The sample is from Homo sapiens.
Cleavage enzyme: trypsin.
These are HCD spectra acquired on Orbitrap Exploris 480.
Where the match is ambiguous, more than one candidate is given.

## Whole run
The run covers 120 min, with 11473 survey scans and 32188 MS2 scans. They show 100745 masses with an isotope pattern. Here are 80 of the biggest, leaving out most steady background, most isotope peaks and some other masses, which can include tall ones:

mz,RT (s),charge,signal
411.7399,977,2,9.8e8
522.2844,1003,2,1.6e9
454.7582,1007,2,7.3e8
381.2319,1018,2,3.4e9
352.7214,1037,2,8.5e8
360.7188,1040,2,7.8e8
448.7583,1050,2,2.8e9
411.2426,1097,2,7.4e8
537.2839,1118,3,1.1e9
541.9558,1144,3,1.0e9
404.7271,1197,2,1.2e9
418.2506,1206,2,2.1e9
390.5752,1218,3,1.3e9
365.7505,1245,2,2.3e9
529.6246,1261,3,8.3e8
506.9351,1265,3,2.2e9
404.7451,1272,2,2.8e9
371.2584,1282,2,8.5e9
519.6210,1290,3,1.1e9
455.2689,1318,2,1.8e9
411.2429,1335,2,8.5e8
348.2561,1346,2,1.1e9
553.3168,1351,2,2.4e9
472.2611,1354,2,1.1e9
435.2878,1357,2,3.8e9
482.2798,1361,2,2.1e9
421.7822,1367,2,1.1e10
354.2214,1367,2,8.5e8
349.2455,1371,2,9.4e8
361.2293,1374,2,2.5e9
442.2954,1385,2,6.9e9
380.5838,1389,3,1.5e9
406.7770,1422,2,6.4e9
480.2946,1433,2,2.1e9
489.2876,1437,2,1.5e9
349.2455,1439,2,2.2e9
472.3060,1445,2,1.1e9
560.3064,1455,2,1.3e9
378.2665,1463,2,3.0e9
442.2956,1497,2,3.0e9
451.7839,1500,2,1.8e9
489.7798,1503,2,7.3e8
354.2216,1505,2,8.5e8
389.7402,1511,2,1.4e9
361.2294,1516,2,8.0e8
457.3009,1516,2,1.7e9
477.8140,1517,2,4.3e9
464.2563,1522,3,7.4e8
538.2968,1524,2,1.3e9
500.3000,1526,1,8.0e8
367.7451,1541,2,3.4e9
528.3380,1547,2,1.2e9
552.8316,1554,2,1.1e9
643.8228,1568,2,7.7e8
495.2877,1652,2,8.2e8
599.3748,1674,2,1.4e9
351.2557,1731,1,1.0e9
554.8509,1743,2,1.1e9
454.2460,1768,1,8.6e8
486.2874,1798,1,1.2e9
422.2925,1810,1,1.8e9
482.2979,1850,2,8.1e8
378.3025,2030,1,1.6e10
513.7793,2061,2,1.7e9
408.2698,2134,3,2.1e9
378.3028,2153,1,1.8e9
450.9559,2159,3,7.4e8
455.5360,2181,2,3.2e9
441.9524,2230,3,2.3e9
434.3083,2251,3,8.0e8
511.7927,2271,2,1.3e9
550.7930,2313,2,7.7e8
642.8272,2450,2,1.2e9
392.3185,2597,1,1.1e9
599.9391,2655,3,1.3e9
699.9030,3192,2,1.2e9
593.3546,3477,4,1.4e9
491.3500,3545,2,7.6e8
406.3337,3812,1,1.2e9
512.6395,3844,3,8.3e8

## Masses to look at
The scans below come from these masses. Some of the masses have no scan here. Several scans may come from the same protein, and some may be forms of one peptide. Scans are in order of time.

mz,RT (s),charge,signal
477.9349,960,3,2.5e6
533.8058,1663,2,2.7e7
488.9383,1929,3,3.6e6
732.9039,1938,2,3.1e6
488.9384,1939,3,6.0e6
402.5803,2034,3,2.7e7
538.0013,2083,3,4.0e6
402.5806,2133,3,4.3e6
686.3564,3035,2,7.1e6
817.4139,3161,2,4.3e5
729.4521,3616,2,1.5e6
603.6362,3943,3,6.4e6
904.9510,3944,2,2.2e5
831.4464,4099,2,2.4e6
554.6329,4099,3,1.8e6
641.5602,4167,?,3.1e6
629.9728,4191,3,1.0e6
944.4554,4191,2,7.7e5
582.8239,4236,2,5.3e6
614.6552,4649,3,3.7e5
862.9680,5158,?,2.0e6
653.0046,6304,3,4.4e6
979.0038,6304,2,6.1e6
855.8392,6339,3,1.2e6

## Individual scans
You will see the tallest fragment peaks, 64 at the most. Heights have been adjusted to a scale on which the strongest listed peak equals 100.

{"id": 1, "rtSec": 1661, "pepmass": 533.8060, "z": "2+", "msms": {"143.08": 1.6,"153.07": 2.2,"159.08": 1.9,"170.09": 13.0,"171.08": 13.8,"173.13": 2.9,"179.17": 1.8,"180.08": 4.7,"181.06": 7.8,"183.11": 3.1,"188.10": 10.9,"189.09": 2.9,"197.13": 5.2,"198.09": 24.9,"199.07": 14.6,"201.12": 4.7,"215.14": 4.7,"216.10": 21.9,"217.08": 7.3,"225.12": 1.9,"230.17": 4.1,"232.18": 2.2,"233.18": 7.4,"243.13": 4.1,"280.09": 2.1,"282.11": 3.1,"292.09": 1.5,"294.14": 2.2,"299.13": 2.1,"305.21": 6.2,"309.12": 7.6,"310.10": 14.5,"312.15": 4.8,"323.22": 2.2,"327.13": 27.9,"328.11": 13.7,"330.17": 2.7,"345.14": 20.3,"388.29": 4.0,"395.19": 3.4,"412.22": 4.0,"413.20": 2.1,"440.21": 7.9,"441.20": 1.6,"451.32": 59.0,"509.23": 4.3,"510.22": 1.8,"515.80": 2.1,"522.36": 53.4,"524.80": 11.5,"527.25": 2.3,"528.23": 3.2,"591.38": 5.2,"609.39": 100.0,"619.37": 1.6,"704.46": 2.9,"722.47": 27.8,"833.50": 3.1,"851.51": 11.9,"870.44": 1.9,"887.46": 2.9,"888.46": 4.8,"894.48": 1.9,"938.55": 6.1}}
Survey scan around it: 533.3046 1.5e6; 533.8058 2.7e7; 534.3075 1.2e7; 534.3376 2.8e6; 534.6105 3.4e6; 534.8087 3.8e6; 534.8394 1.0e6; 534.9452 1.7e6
Sequence: QSELSAK[TMTpro] 0.99
Protein: Apolipoprotein C-I (APOC1, P02654)
Explained peaks:
ion	m/z
int SA	159.08
int LS-CO	173.13
int LS-H2O	183.11
a2	188.10
int SE-CO	189.09
b2-H2O	198.09
b2-NH3	199.07
int LS	201.12
int EL-CO	215.14
b2	216.10
int SE	217.08
int EL-H2O	225.12
int EL	243.13
intact tag	305.21
int SEL-H2O	312.15
b3-H2O	327.13
b3-NH3	328.11
int SEL	330.17
b3	345.14
b4-H2O	440.21
b4-NH3	441.20
y1	451.32
y2	522.36
parent-H2O++	524.80
b5-H2O	527.25
b5-NH3	528.23
y3-H2O	591.38
y3	609.39
y4-H2O	704.46
y4	722.47
y5-H2O	833.50
y5	851.51
y6	938.55

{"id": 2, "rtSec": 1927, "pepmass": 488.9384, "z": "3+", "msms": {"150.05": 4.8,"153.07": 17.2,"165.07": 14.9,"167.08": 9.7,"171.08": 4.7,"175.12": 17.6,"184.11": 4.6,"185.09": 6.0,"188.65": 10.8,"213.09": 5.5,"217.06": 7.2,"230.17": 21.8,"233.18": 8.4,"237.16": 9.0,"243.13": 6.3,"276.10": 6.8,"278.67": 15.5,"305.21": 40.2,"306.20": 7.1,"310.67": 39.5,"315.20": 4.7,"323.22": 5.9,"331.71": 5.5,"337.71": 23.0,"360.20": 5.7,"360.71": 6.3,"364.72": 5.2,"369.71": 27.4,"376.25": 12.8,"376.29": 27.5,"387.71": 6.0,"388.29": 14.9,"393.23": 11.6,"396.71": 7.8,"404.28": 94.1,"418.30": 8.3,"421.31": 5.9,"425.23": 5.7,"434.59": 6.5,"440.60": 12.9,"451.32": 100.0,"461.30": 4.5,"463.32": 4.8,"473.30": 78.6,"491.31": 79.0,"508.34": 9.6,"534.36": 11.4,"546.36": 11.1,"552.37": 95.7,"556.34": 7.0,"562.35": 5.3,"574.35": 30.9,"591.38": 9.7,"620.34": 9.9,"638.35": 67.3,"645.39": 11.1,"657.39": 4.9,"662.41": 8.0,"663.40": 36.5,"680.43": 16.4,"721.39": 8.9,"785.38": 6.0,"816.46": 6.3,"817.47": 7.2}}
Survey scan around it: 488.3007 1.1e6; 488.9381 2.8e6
Sequence: [TMTpro]-VSM[Oxidation]M[Oxidation]QTK[TMTpro] 0.99
Protein: Heparin cofactor 2 (SERPIND1, P05546)
Explained peaks:
ion	m/z
int M[Oxidation]Q	276.10
intact tag	305.21
y3-H2O++	331.71
a1	376.29
b1	404.28
y1	451.32
a2	463.32
b2-H2O	473.30
b2	491.31
y2-H2O	534.36
y2	552.37
b3-CH4SO	574.35
b3-H2O	620.34
b3	638.35
y3-H2O	662.41
y3-NH3	663.40
y3	680.43
b4-CH4SO	721.39
b4	785.38

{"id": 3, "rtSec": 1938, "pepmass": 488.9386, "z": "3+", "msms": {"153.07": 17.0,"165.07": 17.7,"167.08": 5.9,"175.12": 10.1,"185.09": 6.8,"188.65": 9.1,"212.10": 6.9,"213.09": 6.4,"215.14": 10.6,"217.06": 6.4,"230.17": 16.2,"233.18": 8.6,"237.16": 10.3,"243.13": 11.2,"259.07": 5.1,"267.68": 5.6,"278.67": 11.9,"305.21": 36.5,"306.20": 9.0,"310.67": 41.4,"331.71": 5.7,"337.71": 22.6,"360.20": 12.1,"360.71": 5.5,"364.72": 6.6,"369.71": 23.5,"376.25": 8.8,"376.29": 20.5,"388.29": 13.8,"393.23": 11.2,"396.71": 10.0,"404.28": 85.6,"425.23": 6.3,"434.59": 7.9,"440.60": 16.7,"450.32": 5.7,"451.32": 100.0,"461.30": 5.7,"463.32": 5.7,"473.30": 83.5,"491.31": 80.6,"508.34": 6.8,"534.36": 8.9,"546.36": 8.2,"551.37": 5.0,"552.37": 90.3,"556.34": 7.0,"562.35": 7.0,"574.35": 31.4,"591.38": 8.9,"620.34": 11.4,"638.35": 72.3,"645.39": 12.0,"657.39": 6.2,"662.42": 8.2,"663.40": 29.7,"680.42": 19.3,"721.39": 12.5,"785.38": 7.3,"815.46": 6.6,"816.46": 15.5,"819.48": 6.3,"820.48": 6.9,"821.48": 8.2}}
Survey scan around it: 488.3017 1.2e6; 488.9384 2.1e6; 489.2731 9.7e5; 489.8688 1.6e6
The same precursor as scan 2 and at about the same time. Recurring here: that scan's b1, b2, b3, b4, y1, y2 and y3.
Sequence: [TMTpro]-VSM[Oxidation]M[Oxidation]QTK[TMTpro] 0.99
Protein: Heparin cofactor 2 (SERPIND1, P05546)
Explained peaks:
ion	m/z
y2-H2O++	267.68
intact tag	305.21
y3-H2O++	331.71
a1	376.29
b1	404.28
y1	451.32
a2	463.32
b2-H2O	473.30
b2	491.31
y2-H2O	534.36
y2	552.37
b3-CH4SO	574.35
b3-H2O	620.34
b3	638.35
y3-H2O	662.42
y3-NH3	663.40
y3	680.42
b4-CH4SO	721.39
b4	785.38

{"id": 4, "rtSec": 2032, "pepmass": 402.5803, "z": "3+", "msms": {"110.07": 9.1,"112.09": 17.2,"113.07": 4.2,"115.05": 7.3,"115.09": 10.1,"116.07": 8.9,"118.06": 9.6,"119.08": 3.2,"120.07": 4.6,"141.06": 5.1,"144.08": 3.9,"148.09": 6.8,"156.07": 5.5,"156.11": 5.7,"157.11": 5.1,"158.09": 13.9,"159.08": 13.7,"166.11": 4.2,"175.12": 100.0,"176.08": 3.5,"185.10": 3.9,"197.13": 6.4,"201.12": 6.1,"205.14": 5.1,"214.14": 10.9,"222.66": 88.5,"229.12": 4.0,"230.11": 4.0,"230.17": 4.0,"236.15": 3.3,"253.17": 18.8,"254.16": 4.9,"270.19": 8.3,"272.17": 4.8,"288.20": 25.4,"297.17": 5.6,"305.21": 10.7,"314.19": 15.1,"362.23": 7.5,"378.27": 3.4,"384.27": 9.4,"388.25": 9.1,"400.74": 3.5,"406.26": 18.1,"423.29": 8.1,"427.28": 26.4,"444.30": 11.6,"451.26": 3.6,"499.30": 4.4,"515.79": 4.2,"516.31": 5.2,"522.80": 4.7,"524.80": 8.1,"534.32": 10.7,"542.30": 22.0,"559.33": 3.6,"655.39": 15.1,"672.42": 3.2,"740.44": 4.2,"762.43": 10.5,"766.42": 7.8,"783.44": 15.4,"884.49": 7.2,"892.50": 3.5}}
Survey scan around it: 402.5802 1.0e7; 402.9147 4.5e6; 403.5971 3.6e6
Sequence: [TMTpro]-TQLDLRR 0.99
Protein: Phospholipid transfer protein (PLTP, P55058)
Explained peaks:
ion	m/z
immonium R-NH3	112.09
y1-H2O	157.11
y1-NH3	158.09
y2++	166.11
y1	175.12
int LD-CO	201.12
y3-NH3++	214.14
y3++	222.66
int LD	229.12
int LR	270.19
intact tag	305.21
y2-NH3	314.19
a1	378.27
y6++	400.74
b1	406.26
y3-NH3	427.28
y3	444.30
b6++	516.31
b2	534.32
y4-NH3	542.30
y4	559.33
y5-NH3	655.39
y5	672.42
b4	762.43
y6-NH3	783.44

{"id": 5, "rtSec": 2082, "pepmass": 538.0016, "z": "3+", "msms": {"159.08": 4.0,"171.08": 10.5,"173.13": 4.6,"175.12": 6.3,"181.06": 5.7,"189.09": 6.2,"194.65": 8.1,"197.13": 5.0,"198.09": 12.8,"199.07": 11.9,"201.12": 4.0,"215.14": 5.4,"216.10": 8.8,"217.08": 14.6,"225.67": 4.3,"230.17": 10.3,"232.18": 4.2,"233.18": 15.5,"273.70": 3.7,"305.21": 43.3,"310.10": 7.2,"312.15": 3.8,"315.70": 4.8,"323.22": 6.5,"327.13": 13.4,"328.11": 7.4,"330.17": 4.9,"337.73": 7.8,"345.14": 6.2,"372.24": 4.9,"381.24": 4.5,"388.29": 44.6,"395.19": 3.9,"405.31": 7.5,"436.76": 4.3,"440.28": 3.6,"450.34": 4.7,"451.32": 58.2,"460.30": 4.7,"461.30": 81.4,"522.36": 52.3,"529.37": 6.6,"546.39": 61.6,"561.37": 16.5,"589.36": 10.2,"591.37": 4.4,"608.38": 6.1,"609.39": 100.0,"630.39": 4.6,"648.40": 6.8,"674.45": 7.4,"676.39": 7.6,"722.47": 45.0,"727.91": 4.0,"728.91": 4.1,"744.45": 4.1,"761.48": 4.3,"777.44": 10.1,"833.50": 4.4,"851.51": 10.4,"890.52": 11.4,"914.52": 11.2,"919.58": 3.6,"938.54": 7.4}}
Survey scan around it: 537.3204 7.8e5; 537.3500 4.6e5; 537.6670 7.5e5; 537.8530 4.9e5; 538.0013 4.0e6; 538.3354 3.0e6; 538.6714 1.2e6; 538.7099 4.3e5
Against scan 1, this peptide measures about 545.39 Da heavier. The peaks in common include scan 1's y1, y2, y3, y4, y5 and y6. Shifted by that mass: scan 1's b2 to 761.48 (b4 here), b3 to 890.52 (b5 here).
Sequence: IK[TMTpro]QSELSAK[TMTpro] 0.99
Protein: Apolipoprotein C-I (APOC1, P02654)
Explained peaks:
ion	m/z
int SA	159.08
int LS-CO	173.13
int SE-CO	189.09
int QS-H2O	198.09
int SE-H2O	199.07
int LS	201.12
int QS	216.10
int SE	217.08
b2++	273.70
intact tag	305.21
int SEL-H2O	312.15
int QSE-H2O	327.13
int SEL	330.17
b3++	337.73
int QSE	345.14
b4-H2O++	372.24
b4++	381.24
b5-H2O++	436.76
y1	451.32
y2	522.36
b2-NH3	529.37
b2	546.39
int K[TMTpro]Q	561.37
y3-H2O	591.37
y3	609.39
int K[TMTpro]QS-H2O	630.39
int K[TMTpro]QS	648.40
b3	674.45
y4	722.47
b4-NH3	744.45
b4	761.48
int K[TMTpro]QSE	777.44
y5-H2O	833.50
y5	851.51
b5	890.52
y6	938.54

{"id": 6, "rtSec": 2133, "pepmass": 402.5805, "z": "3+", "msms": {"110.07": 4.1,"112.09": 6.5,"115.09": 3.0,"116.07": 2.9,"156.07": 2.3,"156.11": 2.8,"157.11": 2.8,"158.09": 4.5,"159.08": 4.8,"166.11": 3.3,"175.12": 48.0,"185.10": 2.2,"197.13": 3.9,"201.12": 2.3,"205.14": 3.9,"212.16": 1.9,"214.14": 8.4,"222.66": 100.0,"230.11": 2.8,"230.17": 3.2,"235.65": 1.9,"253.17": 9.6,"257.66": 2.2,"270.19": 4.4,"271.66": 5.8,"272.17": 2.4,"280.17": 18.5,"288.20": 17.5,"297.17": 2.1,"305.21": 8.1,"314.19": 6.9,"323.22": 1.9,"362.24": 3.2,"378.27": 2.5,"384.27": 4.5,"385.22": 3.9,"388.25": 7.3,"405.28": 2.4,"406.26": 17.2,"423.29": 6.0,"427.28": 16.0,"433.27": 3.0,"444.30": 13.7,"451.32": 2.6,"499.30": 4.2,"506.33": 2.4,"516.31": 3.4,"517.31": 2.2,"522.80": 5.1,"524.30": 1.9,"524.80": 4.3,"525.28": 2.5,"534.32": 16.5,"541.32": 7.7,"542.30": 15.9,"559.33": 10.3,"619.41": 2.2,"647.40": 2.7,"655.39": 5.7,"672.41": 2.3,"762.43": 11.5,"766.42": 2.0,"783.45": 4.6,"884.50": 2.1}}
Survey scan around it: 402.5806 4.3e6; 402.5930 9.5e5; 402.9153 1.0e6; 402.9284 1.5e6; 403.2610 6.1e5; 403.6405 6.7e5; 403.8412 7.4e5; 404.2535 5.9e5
Same precursor as scan 4, but 2 min later. Shared peaks include scan 4's b4, b6++, y1, y2++, y3, y3++, y4 and y5.
Sequence: [TMTpro]-TQLDLRR 0.99
Protein: Phospholipid transfer protein (PLTP, P55058)
Explained peaks:
ion	m/z
immonium R-NH3	112.09
y1-H2O	157.11
y1-NH3	158.09
y2++	166.11
y1	175.12
y3-NH3++	214.14
y3++	222.66
int LR	270.19
y4-NH3++	271.66
y4++	280.17
intact tag	305.21
y2-NH3	314.19
a1	378.27
int DLR	385.22
b1	406.26
y3-NH3	427.28
y3	444.30
a2	506.33
b6++	516.31
b2	534.32
y4-H2O	541.32
y4-NH3	542.30
y4	559.33
a3	619.41
b3	647.40
y5-NH3	655.39
y5	672.41
b4	762.43
y6-NH3	783.45

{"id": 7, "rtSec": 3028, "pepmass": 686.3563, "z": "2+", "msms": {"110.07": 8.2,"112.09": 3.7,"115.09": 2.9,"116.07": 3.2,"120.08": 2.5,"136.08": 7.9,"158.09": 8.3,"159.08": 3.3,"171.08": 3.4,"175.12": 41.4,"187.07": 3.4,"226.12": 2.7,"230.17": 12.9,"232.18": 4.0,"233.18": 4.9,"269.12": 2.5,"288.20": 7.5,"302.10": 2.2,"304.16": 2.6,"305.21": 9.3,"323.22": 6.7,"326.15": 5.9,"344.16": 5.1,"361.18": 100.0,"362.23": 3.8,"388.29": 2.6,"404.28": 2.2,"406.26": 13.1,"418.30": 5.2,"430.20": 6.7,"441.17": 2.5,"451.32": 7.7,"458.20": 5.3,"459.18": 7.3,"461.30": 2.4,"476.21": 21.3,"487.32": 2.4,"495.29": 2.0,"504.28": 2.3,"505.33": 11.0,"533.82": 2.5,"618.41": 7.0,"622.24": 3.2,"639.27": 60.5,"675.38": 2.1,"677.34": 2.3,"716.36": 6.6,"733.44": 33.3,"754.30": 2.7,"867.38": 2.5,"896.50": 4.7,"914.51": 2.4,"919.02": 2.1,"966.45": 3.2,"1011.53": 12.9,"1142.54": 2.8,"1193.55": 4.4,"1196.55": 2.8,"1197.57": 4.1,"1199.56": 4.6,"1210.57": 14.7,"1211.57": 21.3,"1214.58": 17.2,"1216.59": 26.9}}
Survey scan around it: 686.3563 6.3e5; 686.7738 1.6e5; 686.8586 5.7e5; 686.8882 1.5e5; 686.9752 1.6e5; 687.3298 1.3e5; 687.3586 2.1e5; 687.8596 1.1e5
Sequence: [TMTpro]-TVIDYN[Deamidated]GER 0.99
Protein: Protein disulfide-isomerase (P4HB, P07237)
Explained peaks:
ion	m/z
immonium R-NH3	112.09
immonium Y	136.08
y1-NH3	158.09
int GE-CO	159.08
y1	175.12
int GE	187.07
int N[Deamidated]GE	302.10
y2	304.16
intact tag	305.21
y3-NH3	344.16
y3	361.18
b1	406.26
y4-H2O	458.20
y4-NH3	459.18
y4	476.21
b2-H2O	487.32
b2	505.33
b3	618.41
y5-NH3	622.24
y5	639.27
b4	733.44
y6	754.30
y7	867.38
b5	896.50
y8	966.45
b6	1011.53

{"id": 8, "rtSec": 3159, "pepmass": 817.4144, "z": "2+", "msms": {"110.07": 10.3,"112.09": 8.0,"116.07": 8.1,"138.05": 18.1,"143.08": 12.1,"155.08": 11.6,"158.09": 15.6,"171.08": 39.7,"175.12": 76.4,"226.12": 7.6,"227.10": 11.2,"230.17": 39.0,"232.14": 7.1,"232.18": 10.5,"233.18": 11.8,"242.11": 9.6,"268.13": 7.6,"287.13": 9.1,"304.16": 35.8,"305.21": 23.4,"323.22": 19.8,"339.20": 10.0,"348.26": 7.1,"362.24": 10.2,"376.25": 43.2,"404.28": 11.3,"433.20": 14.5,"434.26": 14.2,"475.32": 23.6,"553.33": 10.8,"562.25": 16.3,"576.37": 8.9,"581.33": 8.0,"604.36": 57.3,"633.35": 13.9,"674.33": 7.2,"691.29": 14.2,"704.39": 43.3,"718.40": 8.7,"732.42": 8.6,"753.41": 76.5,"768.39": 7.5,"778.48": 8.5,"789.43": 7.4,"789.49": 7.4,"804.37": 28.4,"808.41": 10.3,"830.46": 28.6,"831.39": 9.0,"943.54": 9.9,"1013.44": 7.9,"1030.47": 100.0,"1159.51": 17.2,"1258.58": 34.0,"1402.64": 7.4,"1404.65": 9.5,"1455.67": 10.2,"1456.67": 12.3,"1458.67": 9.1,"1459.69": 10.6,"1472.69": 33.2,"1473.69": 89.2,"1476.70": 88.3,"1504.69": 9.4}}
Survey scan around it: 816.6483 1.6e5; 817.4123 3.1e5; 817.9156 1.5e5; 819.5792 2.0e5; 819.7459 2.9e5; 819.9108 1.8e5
Sequence: [TMTpro]-AVEPQ[Deamidated]LQ[Deamidated]EEER 0.98
Protein: Phospholipid transfer protein (PLTP, P55058)
Explained peaks:
ion	m/z
immonium R-NH3	112.09
y1-NH3	158.09
y1	175.12
int EP	227.10
y2-NH3	287.13
y2	304.16
intact tag	305.21
a1	348.26
b1	376.25
y3	433.20
b2	475.32
y4	562.25
a3	576.37
b3	604.36
y5	691.29
y6	804.37
parent-H2O++	808.41
b5	830.46
b6	943.54
y8-NH3	1013.44
y8	1030.47
y9	1159.51
y10	1258.58

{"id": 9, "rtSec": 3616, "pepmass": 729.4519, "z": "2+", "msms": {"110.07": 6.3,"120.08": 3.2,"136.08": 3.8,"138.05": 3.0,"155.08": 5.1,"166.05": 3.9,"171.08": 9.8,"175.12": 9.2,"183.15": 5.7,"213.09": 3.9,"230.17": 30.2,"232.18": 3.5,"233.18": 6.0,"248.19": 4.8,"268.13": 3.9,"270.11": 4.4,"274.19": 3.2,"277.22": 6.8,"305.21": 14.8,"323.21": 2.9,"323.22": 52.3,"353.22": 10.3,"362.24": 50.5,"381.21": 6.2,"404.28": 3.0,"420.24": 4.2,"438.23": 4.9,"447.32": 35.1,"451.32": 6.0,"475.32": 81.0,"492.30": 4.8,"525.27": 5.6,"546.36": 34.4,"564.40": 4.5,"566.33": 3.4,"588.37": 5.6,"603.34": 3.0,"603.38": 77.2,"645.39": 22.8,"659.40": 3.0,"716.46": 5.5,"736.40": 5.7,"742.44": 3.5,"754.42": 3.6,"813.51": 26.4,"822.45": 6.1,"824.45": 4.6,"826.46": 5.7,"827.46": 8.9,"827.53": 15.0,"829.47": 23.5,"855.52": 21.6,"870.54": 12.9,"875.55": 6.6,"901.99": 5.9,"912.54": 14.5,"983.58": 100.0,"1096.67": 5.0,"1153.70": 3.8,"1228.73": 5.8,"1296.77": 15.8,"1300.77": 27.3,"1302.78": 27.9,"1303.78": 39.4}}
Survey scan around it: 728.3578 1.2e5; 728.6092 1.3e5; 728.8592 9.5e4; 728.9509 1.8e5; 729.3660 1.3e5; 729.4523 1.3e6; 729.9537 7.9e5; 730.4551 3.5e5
Sequence: no reliable match

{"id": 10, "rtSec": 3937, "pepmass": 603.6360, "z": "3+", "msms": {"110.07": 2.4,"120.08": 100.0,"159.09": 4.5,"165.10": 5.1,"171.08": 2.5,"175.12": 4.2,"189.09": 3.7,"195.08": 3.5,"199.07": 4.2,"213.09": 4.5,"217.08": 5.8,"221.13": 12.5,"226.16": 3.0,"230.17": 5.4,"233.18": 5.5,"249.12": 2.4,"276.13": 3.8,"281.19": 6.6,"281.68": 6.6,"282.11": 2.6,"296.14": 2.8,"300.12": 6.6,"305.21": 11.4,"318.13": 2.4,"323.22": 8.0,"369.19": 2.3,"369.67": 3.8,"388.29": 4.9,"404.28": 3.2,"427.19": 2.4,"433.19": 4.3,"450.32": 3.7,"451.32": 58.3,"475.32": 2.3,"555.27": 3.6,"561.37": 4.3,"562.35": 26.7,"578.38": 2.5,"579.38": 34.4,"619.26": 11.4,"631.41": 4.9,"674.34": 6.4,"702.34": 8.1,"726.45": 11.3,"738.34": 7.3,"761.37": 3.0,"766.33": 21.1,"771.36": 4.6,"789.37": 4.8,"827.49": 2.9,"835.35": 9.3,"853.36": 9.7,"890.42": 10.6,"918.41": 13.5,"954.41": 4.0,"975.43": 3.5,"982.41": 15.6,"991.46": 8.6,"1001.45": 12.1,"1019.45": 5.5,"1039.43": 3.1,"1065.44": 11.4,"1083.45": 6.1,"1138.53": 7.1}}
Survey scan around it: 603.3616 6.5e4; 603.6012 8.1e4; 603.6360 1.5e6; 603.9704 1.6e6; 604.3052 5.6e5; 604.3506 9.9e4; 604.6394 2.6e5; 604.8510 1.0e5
Sequence: M[Oxidation]REWFSETFQK[TMTpro] 0.98
Protein: Apolipoprotein C-I (APOC1, P02654)
Explained peaks:
ion	m/z
immonium F	120.08
immonium W	159.09
int SE-CO	189.09
int SE-H2O	199.07
int SE	217.08
int TF-CO	221.13
y1++	226.16
int TF	249.12
int FQ	276.13
y2-NH3++	281.68
int SET-H2O	300.12
intact tag	305.21
int SET	318.13
b3-CH4SO	369.19
b6++	427.19
b3	433.19
y1	451.32
b4-CH4SO	555.27
y2-NH3	562.35
y2	579.38
b4	619.26
b5-CH4SO	702.34
y3	726.45
a5	738.34
b5	766.33
b6-CH4SO	789.37
y4	827.49
b6-H2O	835.35
b6	853.36
b7-CH4SO	918.41
a7	954.41
b7	982.41
b8-CH4SO	1019.45
b8-H2O	1065.44
b8	1083.45

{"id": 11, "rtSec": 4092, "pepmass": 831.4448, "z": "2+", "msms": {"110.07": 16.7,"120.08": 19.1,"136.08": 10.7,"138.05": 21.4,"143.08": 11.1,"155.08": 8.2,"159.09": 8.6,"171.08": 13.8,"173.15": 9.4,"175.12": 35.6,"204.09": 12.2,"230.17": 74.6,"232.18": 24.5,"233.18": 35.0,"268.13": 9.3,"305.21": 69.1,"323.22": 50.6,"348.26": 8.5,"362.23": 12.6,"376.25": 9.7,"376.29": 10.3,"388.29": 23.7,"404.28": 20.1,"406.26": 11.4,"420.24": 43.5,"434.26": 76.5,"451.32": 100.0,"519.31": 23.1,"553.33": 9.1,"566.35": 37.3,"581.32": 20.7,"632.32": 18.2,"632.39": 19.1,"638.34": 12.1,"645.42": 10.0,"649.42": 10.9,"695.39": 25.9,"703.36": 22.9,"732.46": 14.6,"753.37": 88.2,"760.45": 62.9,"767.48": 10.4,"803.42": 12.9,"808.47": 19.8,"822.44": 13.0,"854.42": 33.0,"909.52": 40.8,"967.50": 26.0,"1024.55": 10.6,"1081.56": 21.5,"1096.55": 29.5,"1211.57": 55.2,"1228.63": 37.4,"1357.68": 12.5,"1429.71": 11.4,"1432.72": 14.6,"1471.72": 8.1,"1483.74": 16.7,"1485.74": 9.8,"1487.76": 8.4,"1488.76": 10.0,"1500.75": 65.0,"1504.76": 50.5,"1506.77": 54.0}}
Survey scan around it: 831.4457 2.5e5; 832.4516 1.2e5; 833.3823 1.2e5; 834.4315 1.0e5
Sequence: [TMTpro]-EFGN[Deamidated]TLEDK[TMTpro] 0.99
Protein: Apolipoprotein C-I (APOC1, P02654)
Explained peaks:
ion	m/z
immonium F	120.08
intact tag	305.21
a1	406.26
b1	434.26
y1	451.32
a2	553.33
y2	566.35
b2	581.32
b3	638.34
y3	695.39
b4	753.37
y4	808.47
parent-H2O++	822.44
b5	854.42
y5	909.52
b6	967.50
y6	1024.55
y7	1081.56
b7	1096.55
b8	1211.57
y8	1228.63

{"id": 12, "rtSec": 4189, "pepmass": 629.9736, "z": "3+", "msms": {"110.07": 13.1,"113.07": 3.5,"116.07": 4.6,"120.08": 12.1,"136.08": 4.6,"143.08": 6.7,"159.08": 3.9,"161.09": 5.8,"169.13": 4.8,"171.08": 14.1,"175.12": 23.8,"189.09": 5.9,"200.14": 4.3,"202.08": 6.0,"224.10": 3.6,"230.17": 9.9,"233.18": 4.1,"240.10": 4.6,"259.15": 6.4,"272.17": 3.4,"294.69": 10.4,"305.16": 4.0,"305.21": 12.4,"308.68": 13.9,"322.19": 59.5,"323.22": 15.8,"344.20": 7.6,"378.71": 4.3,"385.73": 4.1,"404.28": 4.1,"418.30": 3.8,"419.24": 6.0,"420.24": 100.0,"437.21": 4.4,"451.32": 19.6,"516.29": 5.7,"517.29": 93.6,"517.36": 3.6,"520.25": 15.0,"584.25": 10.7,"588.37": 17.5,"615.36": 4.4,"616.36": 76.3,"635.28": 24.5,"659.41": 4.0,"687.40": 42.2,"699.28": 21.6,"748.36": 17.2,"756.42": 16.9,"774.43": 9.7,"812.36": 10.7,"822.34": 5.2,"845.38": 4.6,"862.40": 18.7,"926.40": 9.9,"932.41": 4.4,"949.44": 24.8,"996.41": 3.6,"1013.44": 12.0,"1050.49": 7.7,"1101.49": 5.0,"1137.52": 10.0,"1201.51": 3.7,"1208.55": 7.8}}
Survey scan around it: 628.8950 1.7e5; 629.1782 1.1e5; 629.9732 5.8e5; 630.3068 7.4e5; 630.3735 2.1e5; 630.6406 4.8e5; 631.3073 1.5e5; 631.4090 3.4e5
Sequence: [TMTpro]-DPVASTSNLDM[Oxidation]DFR 0.99
Protein: Phospholipid transfer protein (PLTP, P55058)
Explained peaks:
ion	m/z
immonium F	120.08
int AS	159.08
int ST-CO	161.09
int ST-H2O	171.08
y1	175.12
int ST	189.09
int SN	202.08
y2-NH3	305.16
intact tag	305.21
y2	322.19
b1	420.24
y3	437.21
b2	517.29
y4-CH4SO	520.25
y4	584.25
a3	588.37
b3	616.36
y5-CH4SO	635.28
a4	659.41
b4	687.40
y5	699.28
y6-CH4SO	748.36
b5-H2O	756.42
b5	774.43
y6	812.36
y7-CH4SO	862.40
y7	926.40
y8-CH4SO	949.44
y8-NH3	996.41
y8	1013.44
y9-CH4SO	1050.49
y10-CH4SO	1137.52
y10	1201.51
y11-CH4SO	1208.55

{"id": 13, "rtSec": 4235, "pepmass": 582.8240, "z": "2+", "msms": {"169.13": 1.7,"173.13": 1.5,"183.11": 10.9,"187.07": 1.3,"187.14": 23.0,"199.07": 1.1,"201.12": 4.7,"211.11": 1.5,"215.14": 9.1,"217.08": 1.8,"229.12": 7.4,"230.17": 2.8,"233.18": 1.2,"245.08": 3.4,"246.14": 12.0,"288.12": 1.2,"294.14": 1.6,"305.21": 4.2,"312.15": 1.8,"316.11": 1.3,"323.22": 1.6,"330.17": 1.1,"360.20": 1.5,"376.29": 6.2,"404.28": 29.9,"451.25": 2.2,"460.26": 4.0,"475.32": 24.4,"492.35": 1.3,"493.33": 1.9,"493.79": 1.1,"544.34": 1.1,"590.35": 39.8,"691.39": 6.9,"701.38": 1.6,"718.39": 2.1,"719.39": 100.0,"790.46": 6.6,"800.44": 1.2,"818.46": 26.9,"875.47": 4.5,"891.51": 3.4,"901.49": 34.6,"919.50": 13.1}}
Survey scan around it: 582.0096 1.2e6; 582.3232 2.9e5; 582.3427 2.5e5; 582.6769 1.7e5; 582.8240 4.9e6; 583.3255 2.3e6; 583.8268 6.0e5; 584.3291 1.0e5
Sequence: [TMTpro]-VAN[Deamidated]EVTLN 0.99
Protein: Lumican (LUM, P51884)
Explained peaks:
ion	m/z
int VT-CO	173.13
int VT-H2O	183.11
int AN[Deamidated]	187.07
int TL-CO	187.14
int VT	201.12
int TL	215.14
int N[Deamidated]E-CO	217.08
y2-NH3	229.12
int N[Deamidated]E	245.08
y2	246.14
intact tag	305.21
int AN[Deamidated]E	316.11
y3-NH3	330.17
a1	376.29
b1	404.28
b2	475.32
b3	590.35
a4	691.39
b4-H2O	701.38
b4	719.39
a5	790.46
b5-H2O	800.44
b5	818.46
a6	891.51
b6-H2O	901.49
b6	919.50

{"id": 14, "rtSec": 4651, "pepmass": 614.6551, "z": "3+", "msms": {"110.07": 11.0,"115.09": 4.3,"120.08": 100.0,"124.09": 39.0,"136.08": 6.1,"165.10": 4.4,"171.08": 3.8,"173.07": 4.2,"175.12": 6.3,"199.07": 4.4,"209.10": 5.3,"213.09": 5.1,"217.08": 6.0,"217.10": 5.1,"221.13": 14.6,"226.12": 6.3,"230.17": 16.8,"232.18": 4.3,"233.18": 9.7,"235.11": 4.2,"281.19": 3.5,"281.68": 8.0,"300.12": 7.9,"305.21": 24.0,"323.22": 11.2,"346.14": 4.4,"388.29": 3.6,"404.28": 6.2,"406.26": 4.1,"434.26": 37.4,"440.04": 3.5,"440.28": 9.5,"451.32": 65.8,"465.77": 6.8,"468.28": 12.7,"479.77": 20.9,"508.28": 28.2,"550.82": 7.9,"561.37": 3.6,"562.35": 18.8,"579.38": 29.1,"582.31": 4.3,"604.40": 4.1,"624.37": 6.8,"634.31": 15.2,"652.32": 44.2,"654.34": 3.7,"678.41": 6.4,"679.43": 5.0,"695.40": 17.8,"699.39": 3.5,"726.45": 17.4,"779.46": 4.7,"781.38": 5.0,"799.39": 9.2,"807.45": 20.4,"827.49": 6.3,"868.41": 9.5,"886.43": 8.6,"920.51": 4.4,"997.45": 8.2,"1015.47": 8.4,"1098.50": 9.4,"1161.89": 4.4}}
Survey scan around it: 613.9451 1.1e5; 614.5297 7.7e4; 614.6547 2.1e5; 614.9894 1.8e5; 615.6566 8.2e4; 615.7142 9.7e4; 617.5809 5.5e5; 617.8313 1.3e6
Relative to scan 10, the neutral mass is about 33.06 Da heavier. Recurring here: that scan's y1, y2, y3 and y4. Shifted by that mass: scan 10's b4 to 652.32 (b2 here), b5 to 799.39 (b3 here), b6 to 886.43 (b4 here), b7 to 1015.47 (b5 here).
Sequence: [TMTpro]-EW[Dioxidation]FSETFQK[TMTpro] 0.90
Protein: Apolipoprotein C-I (APOC1, P02654)
Explained peaks:
ion	m/z
immonium F	120.08
int SE-H2O	199.07
int SE	217.08
int FS-H2O	217.10
int FS	235.11
y2-NH3++	281.68
intact tag	305.21
a1	406.26
b1	434.26
y1	451.32
y2-H2O	561.37
y2-NH3	562.35
y2	579.38
b2-H2O	634.31
b2	652.32
y3	726.45
b3-H2O	781.38
b3	799.39
y4	827.49
b4-H2O	868.41
b4	886.43
b5-H2O	997.45
b5	1015.47
b6-H2O	1098.50

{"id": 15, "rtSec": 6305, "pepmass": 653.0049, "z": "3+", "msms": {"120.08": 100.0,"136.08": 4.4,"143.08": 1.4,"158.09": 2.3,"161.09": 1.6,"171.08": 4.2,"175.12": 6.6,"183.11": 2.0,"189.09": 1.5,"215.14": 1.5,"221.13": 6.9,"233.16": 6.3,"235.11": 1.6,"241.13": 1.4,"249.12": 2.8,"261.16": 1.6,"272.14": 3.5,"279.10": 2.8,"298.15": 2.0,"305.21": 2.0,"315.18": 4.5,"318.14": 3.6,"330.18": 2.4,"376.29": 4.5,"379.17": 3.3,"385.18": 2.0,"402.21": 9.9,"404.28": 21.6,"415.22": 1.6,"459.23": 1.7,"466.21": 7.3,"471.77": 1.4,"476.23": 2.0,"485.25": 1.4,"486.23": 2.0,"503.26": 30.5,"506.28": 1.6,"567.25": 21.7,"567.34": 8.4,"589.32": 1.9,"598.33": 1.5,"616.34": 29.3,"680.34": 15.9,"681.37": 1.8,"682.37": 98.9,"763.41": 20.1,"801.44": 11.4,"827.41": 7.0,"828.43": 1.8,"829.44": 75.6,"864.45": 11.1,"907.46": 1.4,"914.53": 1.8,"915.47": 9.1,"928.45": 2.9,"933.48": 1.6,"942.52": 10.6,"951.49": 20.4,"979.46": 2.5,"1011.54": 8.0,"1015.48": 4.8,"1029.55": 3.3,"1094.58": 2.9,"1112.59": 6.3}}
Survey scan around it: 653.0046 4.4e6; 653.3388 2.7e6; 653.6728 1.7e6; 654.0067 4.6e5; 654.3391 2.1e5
Sequence: [TMTpro]-VYDFLSTFITSGM[Oxidation]R 0.99
Protein: Phospholipid transfer protein (PLTP, P55058)
Explained peaks:
ion	m/z
immonium F	120.08
immonium Y	136.08
y1-NH3	158.09
int ST-CO	161.09
int ST-H2O	171.08
y1	175.12
int ST	189.09
int IT	215.14
int TF-CO	221.13
int FL-CO	233.16
int TF	249.12
int FL	261.16
int YD	279.10
intact tag	305.21
y3-CH4SO	315.18
a1	376.29
y3	379.17
y4-CH4SO	402.21
b1	404.28
y4	466.21
y5-CH4SO	503.26
y5	567.25
b2	567.34
y6-CH4SO	616.34
y6	680.34
b3	682.37
y7-CH4SO	763.41
a4	801.44
y7	827.41
b4	829.44
y8-CH4SO	864.45
y8	928.45
b5	942.52
y9-CH4SO	951.49
b6-H2O	1011.54
y9	1015.48
b6	1029.55
b7-H2O	1112.59

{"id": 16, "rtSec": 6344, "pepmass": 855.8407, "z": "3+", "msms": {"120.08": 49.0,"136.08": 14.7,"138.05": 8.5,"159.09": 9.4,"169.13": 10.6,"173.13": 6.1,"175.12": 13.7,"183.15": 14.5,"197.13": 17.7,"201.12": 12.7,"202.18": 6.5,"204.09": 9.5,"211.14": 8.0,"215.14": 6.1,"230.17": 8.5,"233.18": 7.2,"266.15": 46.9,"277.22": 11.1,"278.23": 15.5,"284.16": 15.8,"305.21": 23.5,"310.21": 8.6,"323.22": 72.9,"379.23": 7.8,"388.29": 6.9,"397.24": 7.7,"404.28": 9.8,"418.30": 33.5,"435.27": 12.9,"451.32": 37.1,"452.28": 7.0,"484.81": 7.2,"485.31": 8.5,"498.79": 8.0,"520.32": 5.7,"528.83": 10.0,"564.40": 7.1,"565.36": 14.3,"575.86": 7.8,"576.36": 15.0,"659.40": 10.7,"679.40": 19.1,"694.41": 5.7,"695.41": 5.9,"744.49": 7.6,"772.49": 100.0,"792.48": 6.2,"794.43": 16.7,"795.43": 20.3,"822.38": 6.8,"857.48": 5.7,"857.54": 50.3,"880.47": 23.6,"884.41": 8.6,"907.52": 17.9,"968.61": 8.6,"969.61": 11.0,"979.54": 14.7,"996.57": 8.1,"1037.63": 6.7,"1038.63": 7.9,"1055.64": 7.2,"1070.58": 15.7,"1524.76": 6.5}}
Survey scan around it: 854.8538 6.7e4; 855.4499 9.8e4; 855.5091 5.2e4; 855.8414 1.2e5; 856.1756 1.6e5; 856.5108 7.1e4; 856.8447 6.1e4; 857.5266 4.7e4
Sequence: [TMTpro]-LPSGLPVSLLTLYLDNNK[TMTpro] 0.99
Protein: Lumican (LUM, P51884)
Explained peaks:
ion	m/z
immonium Y	136.08
int PVS-H2O	266.15
int PVS	284.16
intact tag	305.21
int LPV	310.21
int LPVS	397.24
b1	418.30
y1	451.32
y2	565.36
b4	659.40
y3	679.40
a5	744.49
b5	772.49
y4	794.43
y5	907.52
b7	968.61
b8-H2O	1037.63
b8-H2O isotope	1038.63
b8	1055.64
y6	1070.58

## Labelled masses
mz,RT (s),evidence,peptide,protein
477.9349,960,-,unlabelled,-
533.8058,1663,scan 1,QSELSAK[TMTpro],APOC1
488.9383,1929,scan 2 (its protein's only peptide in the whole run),[TMTpro]-VSM[Oxidation]M[Oxidation]QTK[TMTpro],SERPIND1 (rests on one peptide)
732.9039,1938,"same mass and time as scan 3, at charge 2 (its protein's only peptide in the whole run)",[TMTpro]-VSM[Oxidation]M[Oxidation]QTK[TMTpro],SERPIND1 (rests on one peptide)
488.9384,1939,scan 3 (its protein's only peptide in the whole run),[TMTpro]-VSM[Oxidation]M[Oxidation]QTK[TMTpro],SERPIND1 (rests on one peptide)
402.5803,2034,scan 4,[TMTpro]-TQLDLRR,PLTP
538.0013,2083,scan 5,IK[TMTpro]QSELSAK[TMTpro],APOC1
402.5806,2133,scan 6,[TMTpro]-TQLDLRR,PLTP
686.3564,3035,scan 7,[TMTpro]-TVIDYN[Deamidated]GER,P4HB
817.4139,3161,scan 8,[TMTpro]-AVEPQ[Deamidated]LQ[Deamidated]EEER,PLTP
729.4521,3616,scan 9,unlabelled,-
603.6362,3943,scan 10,M[Oxidation]REWFSETFQK[TMTpro],APOC1
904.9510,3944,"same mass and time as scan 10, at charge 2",M[Oxidation]REWFSETFQK[TMTpro],APOC1
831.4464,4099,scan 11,[TMTpro]-EFGN[Deamidated]TLEDK[TMTpro],APOC1
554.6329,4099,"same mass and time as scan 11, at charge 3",[TMTpro]-EFGN[Deamidated]TLEDK[TMTpro],APOC1
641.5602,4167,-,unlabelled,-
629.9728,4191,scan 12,[TMTpro]-DPVASTSNLDM[Oxidation]DFR,PLTP
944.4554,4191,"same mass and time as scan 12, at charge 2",[TMTpro]-DPVASTSNLDM[Oxidation]DFR,PLTP
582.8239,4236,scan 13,[TMTpro]-VAN[Deamidated]EVTLN,LUM
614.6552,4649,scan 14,[TMTpro]-EW[Dioxidation]FSETFQK[TMTpro],APOC1
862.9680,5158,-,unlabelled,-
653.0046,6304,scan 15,[TMTpro]-VYDFLSTFITSGM[Oxidation]R,PLTP
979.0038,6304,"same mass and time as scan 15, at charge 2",[TMTpro]-VYDFLSTFITSGM[Oxidation]R,PLTP
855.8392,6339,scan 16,[TMTpro]-LPSGLPVSLLTLYLDNNK[TMTpro],LUM

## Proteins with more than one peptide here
- Scans 1, 5, 10, 11 and 14: 5 peptides of Apolipoprotein C-I (APOC1, P02654). These scans cover residues 39-47 and 55-74 of its 83 residues.
- Scans 4, 6, 8, 12 and 15: 4 peptides of Phospholipid transfer protein (PLTP, P55058). These scans cover residues 164-177, 222-235, 252-262 and 386-392 of its 493 residues.
- Scans 13 and 16: 2 peptides of Lumican (LUM, P51884). These scans cover residues 199-216 and 331-338 of its 338 residues.